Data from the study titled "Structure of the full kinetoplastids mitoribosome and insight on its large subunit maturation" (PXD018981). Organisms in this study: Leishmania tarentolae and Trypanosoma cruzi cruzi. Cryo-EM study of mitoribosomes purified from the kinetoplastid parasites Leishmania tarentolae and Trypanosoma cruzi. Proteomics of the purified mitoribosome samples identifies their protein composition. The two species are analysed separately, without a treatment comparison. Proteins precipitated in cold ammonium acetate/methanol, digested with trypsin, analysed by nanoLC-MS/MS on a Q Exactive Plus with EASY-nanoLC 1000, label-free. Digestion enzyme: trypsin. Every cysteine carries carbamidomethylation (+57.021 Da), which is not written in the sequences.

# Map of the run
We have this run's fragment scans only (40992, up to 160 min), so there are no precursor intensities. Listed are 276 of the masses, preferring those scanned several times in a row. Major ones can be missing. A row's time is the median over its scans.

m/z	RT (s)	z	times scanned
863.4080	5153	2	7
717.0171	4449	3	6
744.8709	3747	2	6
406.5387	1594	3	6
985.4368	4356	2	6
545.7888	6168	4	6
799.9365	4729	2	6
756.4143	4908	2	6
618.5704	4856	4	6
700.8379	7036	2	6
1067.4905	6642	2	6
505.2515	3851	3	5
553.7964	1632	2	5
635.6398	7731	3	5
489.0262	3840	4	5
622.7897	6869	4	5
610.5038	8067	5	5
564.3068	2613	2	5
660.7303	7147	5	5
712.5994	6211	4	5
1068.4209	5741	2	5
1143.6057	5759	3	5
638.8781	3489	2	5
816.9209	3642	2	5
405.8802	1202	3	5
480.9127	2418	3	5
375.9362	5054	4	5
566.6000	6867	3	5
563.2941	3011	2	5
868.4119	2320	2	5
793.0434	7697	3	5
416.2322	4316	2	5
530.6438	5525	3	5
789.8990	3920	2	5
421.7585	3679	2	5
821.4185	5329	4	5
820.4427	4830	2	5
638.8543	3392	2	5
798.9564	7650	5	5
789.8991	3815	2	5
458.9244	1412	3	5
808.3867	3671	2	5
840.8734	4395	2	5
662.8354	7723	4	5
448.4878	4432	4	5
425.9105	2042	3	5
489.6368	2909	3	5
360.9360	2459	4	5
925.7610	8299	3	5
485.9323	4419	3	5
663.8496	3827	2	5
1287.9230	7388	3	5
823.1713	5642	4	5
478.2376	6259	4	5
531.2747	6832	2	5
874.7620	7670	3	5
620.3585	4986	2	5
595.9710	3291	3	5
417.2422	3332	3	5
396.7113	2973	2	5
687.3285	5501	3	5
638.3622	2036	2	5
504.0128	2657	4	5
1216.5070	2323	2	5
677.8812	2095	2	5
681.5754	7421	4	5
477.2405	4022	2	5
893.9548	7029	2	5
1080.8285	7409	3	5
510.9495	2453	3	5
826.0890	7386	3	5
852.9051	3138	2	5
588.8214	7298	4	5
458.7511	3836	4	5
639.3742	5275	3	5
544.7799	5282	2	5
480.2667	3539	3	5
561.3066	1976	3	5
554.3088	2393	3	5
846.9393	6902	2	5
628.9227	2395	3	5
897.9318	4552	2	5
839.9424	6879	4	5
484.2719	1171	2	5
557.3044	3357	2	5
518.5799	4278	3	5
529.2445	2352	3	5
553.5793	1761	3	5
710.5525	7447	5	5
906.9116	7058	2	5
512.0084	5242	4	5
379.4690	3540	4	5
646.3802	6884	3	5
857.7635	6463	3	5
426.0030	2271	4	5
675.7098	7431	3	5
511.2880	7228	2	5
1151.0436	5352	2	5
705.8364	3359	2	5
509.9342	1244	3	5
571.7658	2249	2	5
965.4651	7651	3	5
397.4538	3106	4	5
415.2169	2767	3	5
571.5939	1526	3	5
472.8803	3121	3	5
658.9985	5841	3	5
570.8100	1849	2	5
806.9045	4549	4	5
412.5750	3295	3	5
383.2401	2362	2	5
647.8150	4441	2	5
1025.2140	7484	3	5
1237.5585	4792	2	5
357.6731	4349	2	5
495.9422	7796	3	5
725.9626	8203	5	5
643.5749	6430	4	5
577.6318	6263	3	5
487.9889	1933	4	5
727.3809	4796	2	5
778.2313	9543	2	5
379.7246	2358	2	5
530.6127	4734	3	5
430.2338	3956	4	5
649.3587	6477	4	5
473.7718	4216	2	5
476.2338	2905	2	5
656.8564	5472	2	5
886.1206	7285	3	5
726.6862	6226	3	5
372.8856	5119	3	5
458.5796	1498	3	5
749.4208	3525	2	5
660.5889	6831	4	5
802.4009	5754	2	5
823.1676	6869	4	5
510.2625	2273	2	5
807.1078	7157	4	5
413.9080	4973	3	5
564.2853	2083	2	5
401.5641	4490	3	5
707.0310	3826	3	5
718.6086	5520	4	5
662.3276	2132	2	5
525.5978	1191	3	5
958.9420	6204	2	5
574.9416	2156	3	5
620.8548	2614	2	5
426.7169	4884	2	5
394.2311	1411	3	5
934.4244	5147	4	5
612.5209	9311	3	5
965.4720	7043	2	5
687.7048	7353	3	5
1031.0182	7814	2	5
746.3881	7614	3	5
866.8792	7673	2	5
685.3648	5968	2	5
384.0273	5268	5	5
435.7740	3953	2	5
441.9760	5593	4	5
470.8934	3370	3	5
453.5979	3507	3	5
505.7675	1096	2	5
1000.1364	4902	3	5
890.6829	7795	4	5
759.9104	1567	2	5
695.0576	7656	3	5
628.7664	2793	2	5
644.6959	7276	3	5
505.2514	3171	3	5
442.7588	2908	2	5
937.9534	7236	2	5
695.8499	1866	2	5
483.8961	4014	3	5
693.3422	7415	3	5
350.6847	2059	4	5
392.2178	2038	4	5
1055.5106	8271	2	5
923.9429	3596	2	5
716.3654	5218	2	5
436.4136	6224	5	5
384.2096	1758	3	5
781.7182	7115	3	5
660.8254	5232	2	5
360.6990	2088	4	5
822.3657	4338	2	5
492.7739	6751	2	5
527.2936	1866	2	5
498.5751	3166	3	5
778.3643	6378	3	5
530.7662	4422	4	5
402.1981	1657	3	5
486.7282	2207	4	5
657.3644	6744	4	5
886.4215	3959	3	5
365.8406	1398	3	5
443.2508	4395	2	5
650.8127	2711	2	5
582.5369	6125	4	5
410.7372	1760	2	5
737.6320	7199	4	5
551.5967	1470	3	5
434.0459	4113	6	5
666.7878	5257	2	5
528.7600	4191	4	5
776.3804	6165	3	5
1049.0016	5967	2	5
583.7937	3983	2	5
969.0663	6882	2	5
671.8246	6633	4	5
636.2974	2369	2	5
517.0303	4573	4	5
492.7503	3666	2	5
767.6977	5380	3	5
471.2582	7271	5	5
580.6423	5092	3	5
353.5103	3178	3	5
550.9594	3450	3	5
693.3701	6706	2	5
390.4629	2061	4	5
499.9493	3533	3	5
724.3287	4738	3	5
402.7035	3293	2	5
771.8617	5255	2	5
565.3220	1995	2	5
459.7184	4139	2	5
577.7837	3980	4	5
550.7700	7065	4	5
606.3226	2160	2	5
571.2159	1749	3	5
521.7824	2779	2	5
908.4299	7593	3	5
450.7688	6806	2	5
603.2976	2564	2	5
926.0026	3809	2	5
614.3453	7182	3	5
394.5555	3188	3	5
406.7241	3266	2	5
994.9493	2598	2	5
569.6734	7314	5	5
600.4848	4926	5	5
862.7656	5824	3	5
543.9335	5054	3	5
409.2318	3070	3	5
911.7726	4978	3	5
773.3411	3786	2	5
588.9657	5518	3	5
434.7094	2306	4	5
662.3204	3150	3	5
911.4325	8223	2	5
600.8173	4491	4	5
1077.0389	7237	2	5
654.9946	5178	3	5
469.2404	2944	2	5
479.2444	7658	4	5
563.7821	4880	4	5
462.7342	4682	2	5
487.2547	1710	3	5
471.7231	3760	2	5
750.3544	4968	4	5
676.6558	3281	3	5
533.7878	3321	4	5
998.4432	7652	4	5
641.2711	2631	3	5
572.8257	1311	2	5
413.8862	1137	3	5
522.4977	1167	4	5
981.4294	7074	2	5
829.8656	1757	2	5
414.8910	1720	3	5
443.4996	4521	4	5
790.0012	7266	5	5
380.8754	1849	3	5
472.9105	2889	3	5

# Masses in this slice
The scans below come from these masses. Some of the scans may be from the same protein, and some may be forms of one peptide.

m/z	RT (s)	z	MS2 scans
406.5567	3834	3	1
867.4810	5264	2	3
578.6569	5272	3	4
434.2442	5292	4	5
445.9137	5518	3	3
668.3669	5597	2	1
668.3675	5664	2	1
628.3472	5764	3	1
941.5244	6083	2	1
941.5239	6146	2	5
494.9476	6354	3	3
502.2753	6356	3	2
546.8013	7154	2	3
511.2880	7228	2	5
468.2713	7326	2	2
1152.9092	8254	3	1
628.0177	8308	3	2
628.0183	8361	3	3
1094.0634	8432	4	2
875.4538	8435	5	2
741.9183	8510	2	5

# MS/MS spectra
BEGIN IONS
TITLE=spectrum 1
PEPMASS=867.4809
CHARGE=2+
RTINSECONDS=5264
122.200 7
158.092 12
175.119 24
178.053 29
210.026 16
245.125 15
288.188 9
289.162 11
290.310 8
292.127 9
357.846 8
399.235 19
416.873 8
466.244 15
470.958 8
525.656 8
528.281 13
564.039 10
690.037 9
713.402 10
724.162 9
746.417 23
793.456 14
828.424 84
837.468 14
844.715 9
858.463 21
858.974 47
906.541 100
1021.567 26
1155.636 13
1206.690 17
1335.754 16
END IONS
Fragment matches:
- 158.092: y1-NH3
- 175.119: y1
- 245.125: y2-NH3
- 292.127: int(GFS)
- 399.235: b3
- 466.244: y4
- 528.281: b4
- 746.417: y13++
- 793.456: y7
- 828.424: b7
- 858.974: precursor-NH3++
- 906.541: y8
- 1021.567: y9
- 1155.636: b10
- 1206.690: y11
Best candidate: IEREGKDITLIGFSR
ID confidence: firm

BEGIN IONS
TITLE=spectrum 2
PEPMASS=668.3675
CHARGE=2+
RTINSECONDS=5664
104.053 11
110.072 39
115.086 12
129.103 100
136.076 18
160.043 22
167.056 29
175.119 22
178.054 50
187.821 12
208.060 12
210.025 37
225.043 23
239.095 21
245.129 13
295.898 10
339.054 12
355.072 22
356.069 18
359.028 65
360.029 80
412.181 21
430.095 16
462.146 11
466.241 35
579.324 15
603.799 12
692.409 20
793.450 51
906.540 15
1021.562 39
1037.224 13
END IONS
Against scan 1, the neutral mass is about 398.23 Da lighter. The peaks in common include scan 1's y1, y4, y7, y8 and y9.
Fragment matches:
- 175.119: y1
- 412.181: b4-H2O
- 466.241: y4
- 579.324: y5
- 692.409: y6
- 793.450: y7
- 906.540: y8
- 1021.562: y9
Best candidate: EGKDITLIGFSR
ID confidence: firm

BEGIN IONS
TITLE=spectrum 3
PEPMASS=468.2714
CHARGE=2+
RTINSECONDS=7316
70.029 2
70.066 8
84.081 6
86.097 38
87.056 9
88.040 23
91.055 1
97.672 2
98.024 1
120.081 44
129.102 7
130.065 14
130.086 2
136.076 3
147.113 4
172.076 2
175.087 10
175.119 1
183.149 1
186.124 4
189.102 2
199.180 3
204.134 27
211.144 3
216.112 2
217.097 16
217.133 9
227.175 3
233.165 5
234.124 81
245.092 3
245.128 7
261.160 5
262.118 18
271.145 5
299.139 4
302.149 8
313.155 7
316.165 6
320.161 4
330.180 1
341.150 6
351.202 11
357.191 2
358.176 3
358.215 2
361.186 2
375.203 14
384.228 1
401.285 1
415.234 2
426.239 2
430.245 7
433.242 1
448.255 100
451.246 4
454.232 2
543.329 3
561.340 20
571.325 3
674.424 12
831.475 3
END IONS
Fragment matches:
- 70.066: immonium P
- 84.081: immonium K-NH3
- 86.097: immonium L/I
- 87.056: a1
- 120.081: immonium F
- 129.102: y1-H2O
- 130.086: y1-NH3
- 147.113: y1
- 183.149: int(IP-CO)
- 186.124: y2-H2O
- 199.180: int(LI-CO)
- 204.134: y2
- 211.144: int(IP)
- 217.133: int(PF-CO)
- 227.175: int(LI)
- 233.165: int(FL-CO)
- 234.124: a2
- 245.092: b2-NH3
- 245.128: int(PF)
- 261.160: int(FL)
- 262.118: b2
- 302.149: int(PFG)
- 351.202: y3
- 357.191: b3-H2O
- 358.176: b3-NH3
- 358.215: int(IPF)
- 375.203: b3
- 415.234: int(IPFG)
- 430.245: y4-H2O
- 448.255: y4
- 561.340: y5
- 674.424: y6
Best candidate: NFLIPFGK
ID confidence: firm

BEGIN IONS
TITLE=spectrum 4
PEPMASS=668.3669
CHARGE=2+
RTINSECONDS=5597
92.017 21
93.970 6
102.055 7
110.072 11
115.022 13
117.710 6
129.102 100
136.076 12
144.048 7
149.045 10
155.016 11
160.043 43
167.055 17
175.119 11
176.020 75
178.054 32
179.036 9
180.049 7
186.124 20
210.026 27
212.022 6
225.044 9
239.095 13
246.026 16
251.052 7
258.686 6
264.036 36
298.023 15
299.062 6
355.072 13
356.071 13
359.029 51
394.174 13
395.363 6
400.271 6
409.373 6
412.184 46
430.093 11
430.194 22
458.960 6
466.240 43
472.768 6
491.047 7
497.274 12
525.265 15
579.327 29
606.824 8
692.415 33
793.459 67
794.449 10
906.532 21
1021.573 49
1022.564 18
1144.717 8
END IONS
The same precursor as scan 2. The peaks in common include that scan's y1, y4, y5, y6, y7, y8 and y9.
Fragment matches:
- 102.055: a1
- 175.119: y1
- 412.184: b4-H2O
- 430.194: b4
- 466.240: y4
- 525.265: b5-H2O
- 579.327: y5
- 692.415: y6
- 793.459: y7
- 906.532: y8
- 1021.573: y9
Best candidate: EGKDITLIGFSR
ID confidence: firm

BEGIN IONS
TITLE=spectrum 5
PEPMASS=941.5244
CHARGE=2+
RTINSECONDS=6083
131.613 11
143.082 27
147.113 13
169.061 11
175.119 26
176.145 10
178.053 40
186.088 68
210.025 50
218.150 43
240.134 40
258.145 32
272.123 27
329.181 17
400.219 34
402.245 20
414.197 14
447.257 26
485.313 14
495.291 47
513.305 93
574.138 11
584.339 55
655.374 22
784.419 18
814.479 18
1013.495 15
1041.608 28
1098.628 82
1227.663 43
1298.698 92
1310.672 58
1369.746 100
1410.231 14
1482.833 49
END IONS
Fragment matches:
- 143.082: b2
- 175.119: y1
- 240.134: int(EK-H2O)
- 258.145: int(EK)
- 272.123: b3
- 329.181: int(AEK)
- 400.219: b4
- 402.245: y3
- 414.197: int(EGVQ)
- 495.291: b5-H2O
- 513.305: b5
- 584.339: b6
- 655.374: b7
- 784.419: b8
- 814.479: y7
- 1041.608: y9
- 1098.628: y10
- 1227.663: y11
- 1298.698: y12
- 1369.746: y13
- 1482.833: y14
Best candidate: AAEKLAAEGVQAEVINLR
ID confidence: firm

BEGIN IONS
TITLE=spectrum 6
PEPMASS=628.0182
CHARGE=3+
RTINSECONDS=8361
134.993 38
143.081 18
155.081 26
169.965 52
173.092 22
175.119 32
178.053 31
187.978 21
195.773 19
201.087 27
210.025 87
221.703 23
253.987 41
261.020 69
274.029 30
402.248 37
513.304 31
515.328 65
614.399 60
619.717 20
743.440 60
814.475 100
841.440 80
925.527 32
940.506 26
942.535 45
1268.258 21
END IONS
The same neutral mass as scan 5, at another charge, but 38 min later. Shared peaks include scan 5's b2, b5, y1, y3 and y7.
Fragment matches:
- 143.081: b2
- 173.092: int(AE-CO)
- 175.119: y1
- 201.087: int(AE)
- 402.248: y3
- 513.304: b5
- 515.328: y4
- 614.399: y5
- 743.440: y6
- 814.475: y7
- 841.440: b9
- 940.506: b10
- 942.535: y8
Best candidate: AAEKLAAEGVQAEVINLR
ID confidence: firm

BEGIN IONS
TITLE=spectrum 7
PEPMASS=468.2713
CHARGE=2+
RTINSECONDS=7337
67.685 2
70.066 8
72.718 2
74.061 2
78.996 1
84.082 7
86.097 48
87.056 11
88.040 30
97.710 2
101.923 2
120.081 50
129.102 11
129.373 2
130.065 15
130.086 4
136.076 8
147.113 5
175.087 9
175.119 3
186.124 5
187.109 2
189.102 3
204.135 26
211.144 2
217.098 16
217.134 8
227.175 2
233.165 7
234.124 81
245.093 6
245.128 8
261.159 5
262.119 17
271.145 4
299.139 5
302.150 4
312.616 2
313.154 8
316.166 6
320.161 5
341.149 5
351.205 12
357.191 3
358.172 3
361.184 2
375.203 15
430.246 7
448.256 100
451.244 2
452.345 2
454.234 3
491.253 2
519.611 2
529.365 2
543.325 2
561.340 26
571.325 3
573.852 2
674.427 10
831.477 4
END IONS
The same precursor as scan 3 and at about the same time. Shared peaks include scan 3's b2, b3, y1, y2, y3, y4, y5 and y6.
Fragment matches:
- 70.066: immonium P
- 84.082: immonium K-NH3
- 86.097: immonium L/I
- 87.056: a1
- 120.081: immonium F
- 129.102: y1-H2O
- 130.086: y1-NH3
- 147.113: y1
- 186.124: y2-H2O
- 187.109: y2-NH3
- 204.135: y2
- 211.144: int(IP)
- 217.134: int(PF-CO)
- 227.175: int(LI)
- 233.165: int(FL-CO)
- 234.124: a2
- 245.093: b2-NH3
- 245.128: int(PF)
- 261.159: int(FL)
- 262.119: b2
- 302.150: int(PFG)
- 351.205: y3
- 357.191: b3-H2O
- 375.203: b3
- 430.246: y4-H2O
- 448.256: y4
- 561.340: y5
- 674.427: y6
Best candidate: NFLIPFGK
ID confidence: firm

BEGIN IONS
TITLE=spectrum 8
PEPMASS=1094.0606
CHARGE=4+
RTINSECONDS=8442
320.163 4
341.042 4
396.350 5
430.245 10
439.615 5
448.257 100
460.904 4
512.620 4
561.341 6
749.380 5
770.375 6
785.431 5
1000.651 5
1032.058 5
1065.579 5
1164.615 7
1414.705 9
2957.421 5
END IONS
Fragment matches:
- 320.163: b6-NH3++
- 430.245: y4-H2O
- 448.257: y4
- 561.341: y5
- 770.375: b7
- 1065.579: b10
- 1164.615: b11
Best candidate: AAIRDENPVVVLEHELLYSESFPVTDEAADKNFLIPFGK
ID confidence: tentative

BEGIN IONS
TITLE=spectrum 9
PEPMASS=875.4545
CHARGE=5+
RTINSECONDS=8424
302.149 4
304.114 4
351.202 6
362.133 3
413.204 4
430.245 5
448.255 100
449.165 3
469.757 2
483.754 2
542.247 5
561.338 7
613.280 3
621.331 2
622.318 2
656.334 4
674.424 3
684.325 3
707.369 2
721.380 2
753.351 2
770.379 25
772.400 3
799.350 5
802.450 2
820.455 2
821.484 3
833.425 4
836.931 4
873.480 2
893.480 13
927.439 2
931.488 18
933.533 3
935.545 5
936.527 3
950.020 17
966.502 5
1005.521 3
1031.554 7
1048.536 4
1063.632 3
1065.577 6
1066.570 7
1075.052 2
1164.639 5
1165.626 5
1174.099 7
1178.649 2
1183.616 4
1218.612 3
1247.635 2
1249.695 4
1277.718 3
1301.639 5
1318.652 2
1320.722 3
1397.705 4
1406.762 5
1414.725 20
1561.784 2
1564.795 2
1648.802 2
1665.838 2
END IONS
Against scan 3, this peptide measures about 3437.71 Da heavier. Shared peaks include that scan's y3, y4, y5 and y6.
Fragment matches:
- 302.149: int(PFG)
- 304.114: int(SES)
- 351.202: y3
- 413.204: int(PVTD)
- 430.245: y4-H2O
- 448.255: y4
- 483.754: b9++
- 542.247: int(PVTDE)
- 561.338: y5
- 613.280: int(PVTDEA)
- 621.331: y17+++
- 656.334: b6
- 674.424: y6
- 753.351: b7-NH3
- 770.379: b7
- 821.484: y7
- 833.425: y15++
- 836.931: b15++
- 893.480: b16++
- 931.488: y17++
- 935.545: y8
- 950.020: b17++
- 966.502: b9
- 1031.554: b18++
- 1048.536: y19++
- 1063.632: y9
- 1065.577: b10
- 1066.570: b19-NH3++
- 1075.052: b19++
- 1164.639: b11
- 1174.099: b21-H2O++
- 1178.649: y10
- 1247.635: b22-H2O++
- 1249.695: y11
- 1277.718: b12
- 1320.722: y12
- 1406.762: b13
- 1564.795: y14
- 1648.802: y15-NH3
- 1665.838: y15
Best candidate: AAIRDENPVVVLEHELLYSESFPVTDEAADKNFLIPFGK
ID confidence: firm

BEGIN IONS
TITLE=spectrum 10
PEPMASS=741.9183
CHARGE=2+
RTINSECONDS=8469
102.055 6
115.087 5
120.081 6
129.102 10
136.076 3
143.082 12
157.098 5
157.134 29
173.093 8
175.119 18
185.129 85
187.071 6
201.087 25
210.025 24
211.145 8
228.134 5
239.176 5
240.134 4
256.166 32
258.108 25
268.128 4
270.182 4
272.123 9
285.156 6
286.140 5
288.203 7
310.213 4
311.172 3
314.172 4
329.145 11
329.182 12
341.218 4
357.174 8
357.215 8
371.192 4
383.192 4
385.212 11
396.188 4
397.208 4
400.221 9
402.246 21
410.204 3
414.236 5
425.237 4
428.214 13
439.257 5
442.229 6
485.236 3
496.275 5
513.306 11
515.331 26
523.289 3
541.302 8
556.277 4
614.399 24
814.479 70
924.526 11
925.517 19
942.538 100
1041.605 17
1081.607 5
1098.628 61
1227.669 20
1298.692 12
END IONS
Compared with scan 6, the neutral mass is about 399.21 Da lighter. Shared peaks include scan 6's y1, y3, y4, y5, y7 and y8. Shifted by that mass: scan 6's b9 to 442.229 (b5 here), b10 to 541.302 (b6 here).
Fragment matches:
- 102.055: immonium E
- 115.087: int(AA-CO)
- 129.102: int(GV-CO)
- 143.082: int(AA)
- 157.098: int(GV)
- 157.134: a2
- 173.093: int(AE-CO)
- 175.119: y1
- 185.129: b2
- 187.071: int(EG)
- 201.087: int(AE)
- 228.134: int(VQ)
- 256.166: b3
- 258.108: int(AEG)
- 268.128: int(EGV-H2O)
- 272.123: int(AAE)
- 285.156: int(GVQ)
- 286.140: int(EGV)
- 288.203: y2
- 329.145: int(QAE)
- 341.218: int(INL)
- 357.215: a4
- 385.212: b4
- 402.246: y3
- 414.236: a5
- 428.214: int(VQAE)
- 442.229: b5
- 513.306: a6
- 515.331: y4
- 523.289: b6-H2O
- 541.302: b6
- 614.399: y5
- 814.479: y7
- 924.526: y8-H2O
- 925.517: y8-NH3
- 942.538: y8
- 1041.605: y9
- 1098.628: y10
- 1227.669: y11
Best candidate: LAAEGVQAEVINLR
ID confidence: firm

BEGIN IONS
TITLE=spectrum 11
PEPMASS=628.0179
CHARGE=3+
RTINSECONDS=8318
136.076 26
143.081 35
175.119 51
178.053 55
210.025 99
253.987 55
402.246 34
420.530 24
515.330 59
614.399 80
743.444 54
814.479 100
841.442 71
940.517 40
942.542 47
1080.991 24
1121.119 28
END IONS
Same precursor as scan 6. The peaks in common include that scan's b10, y1, y3, y4, y5, y6, y7 and y8.
Fragment matches:
- 143.081: b2
- 175.119: y1
- 402.246: y3
- 515.330: y4
- 614.399: y5
- 743.444: y6
- 814.479: y7
- 841.442: b9
- 940.517: b10
- 942.542: y8
Best candidate: AAEKLAAEGVQAEVINLR
ID confidence: firm

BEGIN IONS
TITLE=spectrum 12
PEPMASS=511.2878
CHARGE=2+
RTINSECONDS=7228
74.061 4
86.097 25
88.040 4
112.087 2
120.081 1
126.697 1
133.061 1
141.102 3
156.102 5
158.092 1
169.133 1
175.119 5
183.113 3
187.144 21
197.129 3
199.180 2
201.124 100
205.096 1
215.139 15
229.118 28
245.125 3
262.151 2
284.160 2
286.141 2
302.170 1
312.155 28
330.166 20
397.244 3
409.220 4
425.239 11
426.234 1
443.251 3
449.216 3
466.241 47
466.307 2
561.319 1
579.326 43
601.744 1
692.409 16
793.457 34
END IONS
Relative to scan 4, this peptide measures about 314.16 Da lighter. The peaks in common include scan 4's y1, y4, y5, y6 and y7.
Fragment matches:
- 74.061: immonium T
- 86.097: immonium L/I
- 88.040: a1
- 112.087: immonium R-NH3
- 120.081: immonium F
- 158.092: y1-NH3
- 175.119: y1
- 187.144: int(IT-CO)
- 197.129: int(IT-H2O)
- 201.124: a2
- 205.096: int(GF)
- 215.139: int(IT)
- 229.118: b2
- 245.125: y2-NH3
- 262.151: y2
- 302.170: a3
- 312.155: b3-H2O
- 330.166: b3
- 409.220: y3
- 425.239: b4-H2O
- 443.251: b4
- 449.216: y4-NH3
- 466.241: y4
- 561.319: y5-H2O
- 579.326: y5
- 692.409: y6
- 793.457: y7
Best candidate: DITLIGFSR
ID confidence: firm

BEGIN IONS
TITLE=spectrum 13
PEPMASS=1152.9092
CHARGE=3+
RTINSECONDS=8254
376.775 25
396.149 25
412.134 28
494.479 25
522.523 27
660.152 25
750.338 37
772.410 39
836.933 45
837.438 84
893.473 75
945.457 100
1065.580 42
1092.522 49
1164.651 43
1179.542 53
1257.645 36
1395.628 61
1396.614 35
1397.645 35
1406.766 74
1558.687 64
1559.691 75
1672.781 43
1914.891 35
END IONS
Compared with scan 9, the neutral mass is about 916.53 Da lighter. Recurring here: scan 9's b10, b11, b13, b15++ and b16++.
Fragment matches:
- 396.149: int(EHE)
- 772.410: b14++
- 836.933: b15++
- 837.438: b15++ isotope
- 893.473: b16++
- 945.457: y9
- 1065.580: b10
- 1092.522: y10
- 1164.651: b11
- 1179.542: y11
- 1395.628: y13
- 1406.766: b13
- 1558.687: y14
- 1559.691: y14 isotope
Best candidate: AAIRDENPVVVLEHELLYSESFPVTDEAADK
ID confidence: good

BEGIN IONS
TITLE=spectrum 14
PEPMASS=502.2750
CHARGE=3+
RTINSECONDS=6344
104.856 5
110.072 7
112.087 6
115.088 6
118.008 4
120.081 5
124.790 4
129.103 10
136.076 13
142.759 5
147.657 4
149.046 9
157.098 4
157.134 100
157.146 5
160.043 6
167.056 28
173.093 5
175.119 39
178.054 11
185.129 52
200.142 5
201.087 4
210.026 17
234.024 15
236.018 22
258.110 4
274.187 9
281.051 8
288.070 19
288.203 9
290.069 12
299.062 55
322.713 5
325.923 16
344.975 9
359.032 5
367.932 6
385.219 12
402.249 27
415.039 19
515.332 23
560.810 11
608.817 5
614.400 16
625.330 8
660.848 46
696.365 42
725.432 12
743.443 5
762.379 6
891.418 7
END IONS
Compared with scan 10, the neutral mass is about 21.98 Da heavier. Recurring here: that scan's b2, y1, y2, y3, y4 and y5.
Fragment matches:
- 112.087: immonium R-NH3
- 129.103: int(GV-CO)
- 157.098: int(GV)
- 157.134: a2
- 173.093: int(AE-CO)
- 175.119: y1
- 185.129: b2
- 201.087: int(AE)
- 288.203: y2
- 385.219: y3-NH3
- 402.249: y3
- 515.332: y4
- 614.400: y5
- 625.330: y11++
- 660.848: y12++
- 696.365: y13++
- 725.432: y6-H2O
- 743.443: y6
- 762.379: b8
- 891.418: b9
Best candidate: LAAEGVQAEVINLR plus a sodium ion in place of a proton (+21.982 Da), site not determined
ID confidence: good

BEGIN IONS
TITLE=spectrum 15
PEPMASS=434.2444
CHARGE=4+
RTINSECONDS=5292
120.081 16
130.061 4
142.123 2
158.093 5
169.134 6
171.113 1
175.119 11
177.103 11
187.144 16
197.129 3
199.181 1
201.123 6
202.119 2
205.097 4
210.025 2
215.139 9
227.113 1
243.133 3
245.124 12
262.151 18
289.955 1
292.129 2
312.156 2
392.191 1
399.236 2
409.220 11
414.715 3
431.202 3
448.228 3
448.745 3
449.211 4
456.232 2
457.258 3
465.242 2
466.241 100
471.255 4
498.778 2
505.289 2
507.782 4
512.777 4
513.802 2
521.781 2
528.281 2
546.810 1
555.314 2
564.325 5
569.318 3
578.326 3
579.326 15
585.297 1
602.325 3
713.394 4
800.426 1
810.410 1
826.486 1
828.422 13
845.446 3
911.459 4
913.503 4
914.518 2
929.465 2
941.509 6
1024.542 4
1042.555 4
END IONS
Same neutral mass as scan 1, at another charge and at about the same time. The peaks in common include that scan's b3, b4, b7, y1 and y4.
Fragment matches:
- 120.081: immonium F
- 158.093: y1-NH3
- 171.113: int(IG)
- 175.119: y1
- 177.103: int(GF-CO)
- 205.097: int(GF)
- 215.139: a2
- 243.133: b2
- 245.124: y2-NH3
- 262.151: y2
- 292.129: int(GFS)
- 392.191: y3-NH3
- 399.236: b3
- 409.220: y3
- 414.715: b7++
- 448.228: y4-H2O
- 449.211: y4-NH3
- 466.241: y4
- 471.255: b8++
- 512.777: b9-H2O++
- 521.781: b9++
- 528.281: b4
- 569.318: b10-H2O++
- 578.326: b10++
- 579.326: y5
- 585.297: b5
- 713.394: b6
- 800.426: a7
- 810.410: b7-H2O
- 828.422: b7
- 941.509: b8
- 1024.542: b9-H2O
- 1042.555: b9
Best candidate: IEREGKDITLIGFSR
ID confidence: firm

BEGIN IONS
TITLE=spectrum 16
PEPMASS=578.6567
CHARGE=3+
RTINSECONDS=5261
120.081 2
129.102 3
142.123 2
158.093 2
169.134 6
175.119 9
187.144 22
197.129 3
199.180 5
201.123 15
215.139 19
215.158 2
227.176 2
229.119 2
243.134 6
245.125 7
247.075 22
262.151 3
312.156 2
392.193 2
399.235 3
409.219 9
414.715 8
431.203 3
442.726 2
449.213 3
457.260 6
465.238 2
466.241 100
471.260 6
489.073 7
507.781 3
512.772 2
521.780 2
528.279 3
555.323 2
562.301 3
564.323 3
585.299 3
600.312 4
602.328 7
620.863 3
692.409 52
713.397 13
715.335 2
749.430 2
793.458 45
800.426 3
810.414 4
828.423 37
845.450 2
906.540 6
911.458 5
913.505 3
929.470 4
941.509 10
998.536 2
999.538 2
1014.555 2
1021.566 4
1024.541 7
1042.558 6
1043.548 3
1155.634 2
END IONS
The same neutral mass as scan 15, at another charge. The peaks in common include that scan's b8, b8++, b9, b9++, y1, y2, y3 and y4.
Fragment matches:
- 120.081: immonium F
- 158.093: y1-NH3
- 175.119: y1
- 199.180: int(LI-CO)
- 201.123: int(DI-CO)
- 215.139: a2
- 227.176: int(LI)
- 229.119: int(DI)
- 243.134: b2
- 245.125: y2-NH3
- 262.151: y2
- 392.193: y3-NH3
- 399.235: b3
- 409.219: y3
- 414.715: b7++
- 449.213: y4-NH3
- 466.241: y4
- 471.260: b8++
- 512.772: b9-H2O++
- 521.780: b9++
- 528.279: b4
- 562.301: y5-NH3
- 585.299: b5
- 692.409: y6
- 713.397: b6
- 793.458: y7
- 800.426: a7
- 810.414: b7-H2O
- 828.423: b7
- 906.540: y8
- 913.505: a8
- 941.509: b8
- 1014.555: a9
- 1021.566: y9
- 1024.541: b9-H2O
- 1042.558: b9
- 1155.634: b10
Best candidate: IEREGKDITLIGFSR
ID confidence: firm

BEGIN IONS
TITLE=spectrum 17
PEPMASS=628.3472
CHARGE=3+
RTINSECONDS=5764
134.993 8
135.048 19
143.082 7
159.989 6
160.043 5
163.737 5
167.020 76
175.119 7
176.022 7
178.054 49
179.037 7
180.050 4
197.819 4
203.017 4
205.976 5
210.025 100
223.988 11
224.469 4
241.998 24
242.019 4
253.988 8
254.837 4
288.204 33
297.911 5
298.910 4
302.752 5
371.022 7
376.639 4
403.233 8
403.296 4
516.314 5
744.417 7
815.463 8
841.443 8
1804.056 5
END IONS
Compared with scan 5, the neutral mass is about 0.99 Da heavier. Shared peaks include that scan's b2 and y1. Shifted by that mass: that scan's y3 to 403.233, y7 to 815.463.
Fragment matches:
- 143.082: b2
- 175.119: y1
- 288.204: y2
- 403.233: y3
- 516.314: y4
- 815.463: y7
- 841.443: b9
Best candidate: AAEKLAAEGVQAEVIN[+0.9840]LR
ID confidence: good

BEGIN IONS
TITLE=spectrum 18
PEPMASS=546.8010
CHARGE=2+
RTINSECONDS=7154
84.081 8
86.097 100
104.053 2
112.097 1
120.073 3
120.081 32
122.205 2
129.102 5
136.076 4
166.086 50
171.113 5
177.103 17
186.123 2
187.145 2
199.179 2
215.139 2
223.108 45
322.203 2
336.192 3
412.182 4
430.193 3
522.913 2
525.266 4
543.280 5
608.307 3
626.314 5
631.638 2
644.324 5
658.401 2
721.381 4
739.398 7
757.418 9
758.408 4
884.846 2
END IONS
Against scan 4, the neutral mass is about 243.13 Da lighter. The peaks in common include that scan's b4. Moved by the same mass: that scan's y4 to 223.108 (y2 here), y5 to 336.192 (y3 here).
Fragment matches:
- 84.081: immonium K-NH3
- 86.097: immonium L/I
- 120.081: immonium F
- 166.086: y1
- 171.113: int(IG)
- 186.123: int(GK)
- 187.145: int(IT-CO)
- 215.139: int(IT)
- 223.108: y2
- 336.192: y3
- 412.182: b4-H2O
- 430.193: b4
- 525.266: b5-H2O
- 543.280: b5
- 626.314: b6-H2O
- 644.324: b6
- 739.398: b7-H2O
Best candidate: EGKDITLIGF
ID confidence: firm

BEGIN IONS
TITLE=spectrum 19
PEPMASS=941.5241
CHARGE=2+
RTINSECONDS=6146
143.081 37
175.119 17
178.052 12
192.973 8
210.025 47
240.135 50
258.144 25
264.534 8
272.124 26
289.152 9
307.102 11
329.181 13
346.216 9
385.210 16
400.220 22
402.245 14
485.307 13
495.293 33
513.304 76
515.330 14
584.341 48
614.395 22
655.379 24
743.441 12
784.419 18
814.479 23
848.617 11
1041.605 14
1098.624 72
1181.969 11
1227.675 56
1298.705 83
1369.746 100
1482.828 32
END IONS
The same precursor as scan 5. The peaks in common include scan 5's y3, y7, y9, y10, y11, y12, y13 and y14.
Fragment matches:
- 143.081: b2
- 175.119: y1
- 240.135: int(EK-H2O)
- 258.144: int(EK)
- 272.124: b3
- 329.181: int(AEK)
- 385.210: int(LAAE)
- 400.220: b4
- 402.245: y3
- 485.307: a5
- 495.293: b5-H2O
- 513.304: b5
- 515.330: y4
- 584.341: b6
- 614.395: y5
- 655.379: b7
- 743.441: y6
- 784.419: b8
- 814.479: y7
- 1041.605: y9
- 1098.624: y10
- 1227.675: y11
- 1298.705: y12
- 1369.746: y13
- 1482.828: y14
Best candidate: AAEKLAAEGVQAEVINLR
ID confidence: firm

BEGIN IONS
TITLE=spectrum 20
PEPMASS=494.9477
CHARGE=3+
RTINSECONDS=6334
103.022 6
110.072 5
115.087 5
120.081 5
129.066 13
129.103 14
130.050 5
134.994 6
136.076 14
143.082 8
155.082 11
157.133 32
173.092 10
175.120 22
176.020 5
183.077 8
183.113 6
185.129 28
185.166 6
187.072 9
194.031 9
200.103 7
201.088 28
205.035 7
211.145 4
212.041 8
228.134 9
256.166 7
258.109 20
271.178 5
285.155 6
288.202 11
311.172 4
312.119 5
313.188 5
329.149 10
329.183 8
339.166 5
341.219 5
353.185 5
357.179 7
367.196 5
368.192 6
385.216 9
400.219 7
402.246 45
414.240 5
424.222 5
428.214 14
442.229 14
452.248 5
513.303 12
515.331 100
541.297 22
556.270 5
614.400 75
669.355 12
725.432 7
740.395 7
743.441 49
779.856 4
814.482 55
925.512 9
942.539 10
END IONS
The same neutral mass as scan 10, at another charge, but 36 min earlier. Shared peaks include scan 10's b6, y1, y2, y3, y4, y5, y7 and y8.
Fragment matches:
- 115.087: int(AA-CO)
- 143.082: int(AA)
- 157.133: a2
- 173.092: int(AE-CO)
- 175.120: y1
- 183.077: int(AE-H2O)
- 185.129: b2
- 187.072: int(EG)
- 200.103: int(QA)
- 201.088: int(AE)
- 228.134: int(VQ)
- 256.166: b3
- 258.109: int(AEG)
- 271.178: y2-NH3
- 285.155: int(GVQ)
- 288.202: y2
- 329.149: int(QAE)
- 341.219: int(INL)
- 357.179: int(AEGV)
- 367.196: b4-H2O
- 385.216: y3-NH3
- 402.246: y3
- 424.222: b5-H2O
- 428.214: int(VQAE)
- 442.229: b5
- 513.303: a6
- 515.331: y4
- 541.297: b6
- 614.400: y5
- 669.355: b7
- 725.432: y6-H2O
- 740.395: b8
- 743.441: y6
- 814.482: y7
- 925.512: y8-NH3
- 942.539: y8
Best candidate: LAAEGVQAEVINLR
ID confidence: firm

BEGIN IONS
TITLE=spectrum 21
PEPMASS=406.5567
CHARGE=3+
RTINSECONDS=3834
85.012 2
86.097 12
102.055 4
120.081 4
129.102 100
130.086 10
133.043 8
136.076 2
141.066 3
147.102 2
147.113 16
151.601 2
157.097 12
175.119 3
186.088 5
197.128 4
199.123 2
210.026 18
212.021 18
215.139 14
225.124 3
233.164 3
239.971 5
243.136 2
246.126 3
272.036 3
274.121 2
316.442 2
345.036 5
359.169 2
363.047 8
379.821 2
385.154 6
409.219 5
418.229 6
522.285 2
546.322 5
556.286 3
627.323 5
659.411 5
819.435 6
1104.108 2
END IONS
Fragment matches:
- 86.097: immonium L/I
- 102.055: immonium E
- 129.102: a2
- 130.086: y1-NH3
- 133.043: immonium C(cam)
- 147.113: y1
- 157.097: b2
- 246.126: int(LC-CO)
- 274.121: int(LC)
- 418.229: y4
- 522.285: y9-H2O++
- 546.322: y5
- 659.411: y6
- 819.435: y7
Best candidate: GVELCLKAAEK
ID confidence: firm

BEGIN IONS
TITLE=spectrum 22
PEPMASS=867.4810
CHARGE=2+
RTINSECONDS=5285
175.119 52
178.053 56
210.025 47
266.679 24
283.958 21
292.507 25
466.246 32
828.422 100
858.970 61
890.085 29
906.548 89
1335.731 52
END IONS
Same precursor as scan 1 and at about the same time. The peaks in common include that scan's b7, y1, y4 and y8.
Fragment matches:
- 175.119: y1
- 466.246: y4
- 828.422: b7
- 858.970: precursor-NH3++
- 906.548: y8
- 1335.731: y12
Best candidate: IEREGKDITLIGFSR
ID confidence: good

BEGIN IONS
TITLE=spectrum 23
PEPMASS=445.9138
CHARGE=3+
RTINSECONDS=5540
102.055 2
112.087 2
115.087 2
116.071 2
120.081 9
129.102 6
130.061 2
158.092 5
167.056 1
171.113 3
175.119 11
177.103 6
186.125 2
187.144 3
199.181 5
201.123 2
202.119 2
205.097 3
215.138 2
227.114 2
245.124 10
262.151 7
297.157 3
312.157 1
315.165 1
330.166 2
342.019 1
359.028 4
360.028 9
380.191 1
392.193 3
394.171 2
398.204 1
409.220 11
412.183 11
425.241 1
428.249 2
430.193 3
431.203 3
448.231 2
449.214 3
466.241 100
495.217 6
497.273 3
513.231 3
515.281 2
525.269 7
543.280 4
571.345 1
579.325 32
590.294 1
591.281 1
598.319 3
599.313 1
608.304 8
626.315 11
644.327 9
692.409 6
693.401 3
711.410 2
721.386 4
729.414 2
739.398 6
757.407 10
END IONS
The same neutral mass as scan 4, in a different charge state. Recurring here: that scan's b4, y1, y4, y5 and y6.
Fragment matches:
- 102.055: a1
- 112.087: immonium R-NH3
- 120.081: immonium F
- 158.092: y1-NH3
- 171.113: int(IG)
- 175.119: y1
- 177.103: int(GF-CO)
- 186.125: int(GK)
- 187.144: int(IT-CO)
- 205.097: int(GF)
- 215.138: int(IT)
- 245.124: y2-NH3
- 262.151: y2
- 297.157: b3-H2O
- 312.157: int(DIT-H2O)
- 315.165: b3
- 330.166: int(DIT)
- 392.193: y3-NH3
- 409.220: y3
- 412.183: b4-H2O
- 430.193: b4
- 448.231: y4-H2O
- 449.214: y4-NH3
- 466.241: y4
- 515.281: a5
- 525.269: b5-H2O
- 543.280: b5
- 579.325: y5
- 626.315: b6-H2O
- 644.327: b6
- 692.409: y6
- 729.414: a7
- 739.398: b7-H2O
- 757.407: b7
Best candidate: EGKDITLIGFSR
ID confidence: firm

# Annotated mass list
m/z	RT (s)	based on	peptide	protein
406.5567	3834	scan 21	GVELCLKAAEK	Pyruvate dehydrogenase E1 component subunit beta (A0A640KP99)
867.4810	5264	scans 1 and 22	IEREGKDITLIGFSR	Pyruvate dehydrogenase E1 component subunit beta (A0A640KP99)
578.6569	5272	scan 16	IEREGKDITLIGFSR	Pyruvate dehydrogenase E1 component subunit beta (A0A640KP99)
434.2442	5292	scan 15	IEREGKDITLIGFSR	Pyruvate dehydrogenase E1 component subunit beta (A0A640KP99)
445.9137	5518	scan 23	EGKDITLIGFSR	Pyruvate dehydrogenase E1 component subunit beta (A0A640KP99)
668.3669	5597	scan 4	EGKDITLIGFSR	Pyruvate dehydrogenase E1 component subunit beta (A0A640KP99)
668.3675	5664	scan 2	EGKDITLIGFSR	Pyruvate dehydrogenase E1 component subunit beta (A0A640KP99)
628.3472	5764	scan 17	AAEKLAAEGVQAEVIN[+0.9840]LR	Pyruvate dehydrogenase E1 component subunit beta (A0A640KP99)
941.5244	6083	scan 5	AAEKLAAEGVQAEVINLR	Pyruvate dehydrogenase E1 component subunit beta (A0A640KP99)
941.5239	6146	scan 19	AAEKLAAEGVQAEVINLR	Pyruvate dehydrogenase E1 component subunit beta (A0A640KP99)
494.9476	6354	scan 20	LAAEGVQAEVINLR	Pyruvate dehydrogenase E1 component subunit beta (A0A640KP99)
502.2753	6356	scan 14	LAAEGVQAEVINLR and a sodium ion in place of a proton (+21.982 Da), position not fixed by the fragments	Pyruvate dehydrogenase E1 component subunit beta (A0A640KP99)
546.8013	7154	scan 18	EGKDITLIGF	Pyruvate dehydrogenase E1 component subunit beta (A0A640KP99)
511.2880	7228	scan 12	DITLIGFSR	Pyruvate dehydrogenase E1 component subunit beta (A0A640KP99)
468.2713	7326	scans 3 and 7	NFLIPFGK	Pyruvate dehydrogenase E1 component subunit beta (A0A640KP99)
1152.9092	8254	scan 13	AAIRDENPVVVLEHELLYSESFPVTDEAADK	Pyruvate dehydrogenase E1 component subunit beta (A0A640KP99)
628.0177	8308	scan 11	AAEKLAAEGVQAEVINLR	Pyruvate dehydrogenase E1 component subunit beta (A0A640KP99)
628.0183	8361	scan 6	AAEKLAAEGVQAEVINLR	Pyruvate dehydrogenase E1 component subunit beta (A0A640KP99)
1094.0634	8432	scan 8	AAIRDENPVVVLEHELLYSESFPVTDEAADKNFLIPFGK (uncertain)	Pyruvate dehydrogenase E1 component subunit beta (A0A640KP99), if the peptide is right
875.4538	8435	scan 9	AAIRDENPVVVLEHELLYSESFPVTDEAADKNFLIPFGK	Pyruvate dehydrogenase E1 component subunit beta (A0A640KP99)
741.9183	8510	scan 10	LAAEGVQAEVINLR	Pyruvate dehydrogenase E1 component subunit beta (A0A640KP99)

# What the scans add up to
- Scans 1, 2, 3, 4, 5, 6, 7, 9, 10, 11, 12, 13, 14, 15, 16, 17, 18, 19, 20, 21, 22 and 23: 10 peptides of Pyruvate dehydrogenase E1 component subunit beta (LtaPh_2518000, A0A640KP99). These scans cover residues 181-219 and 222-261 of its 350 residues. Scan 8 may belong here too.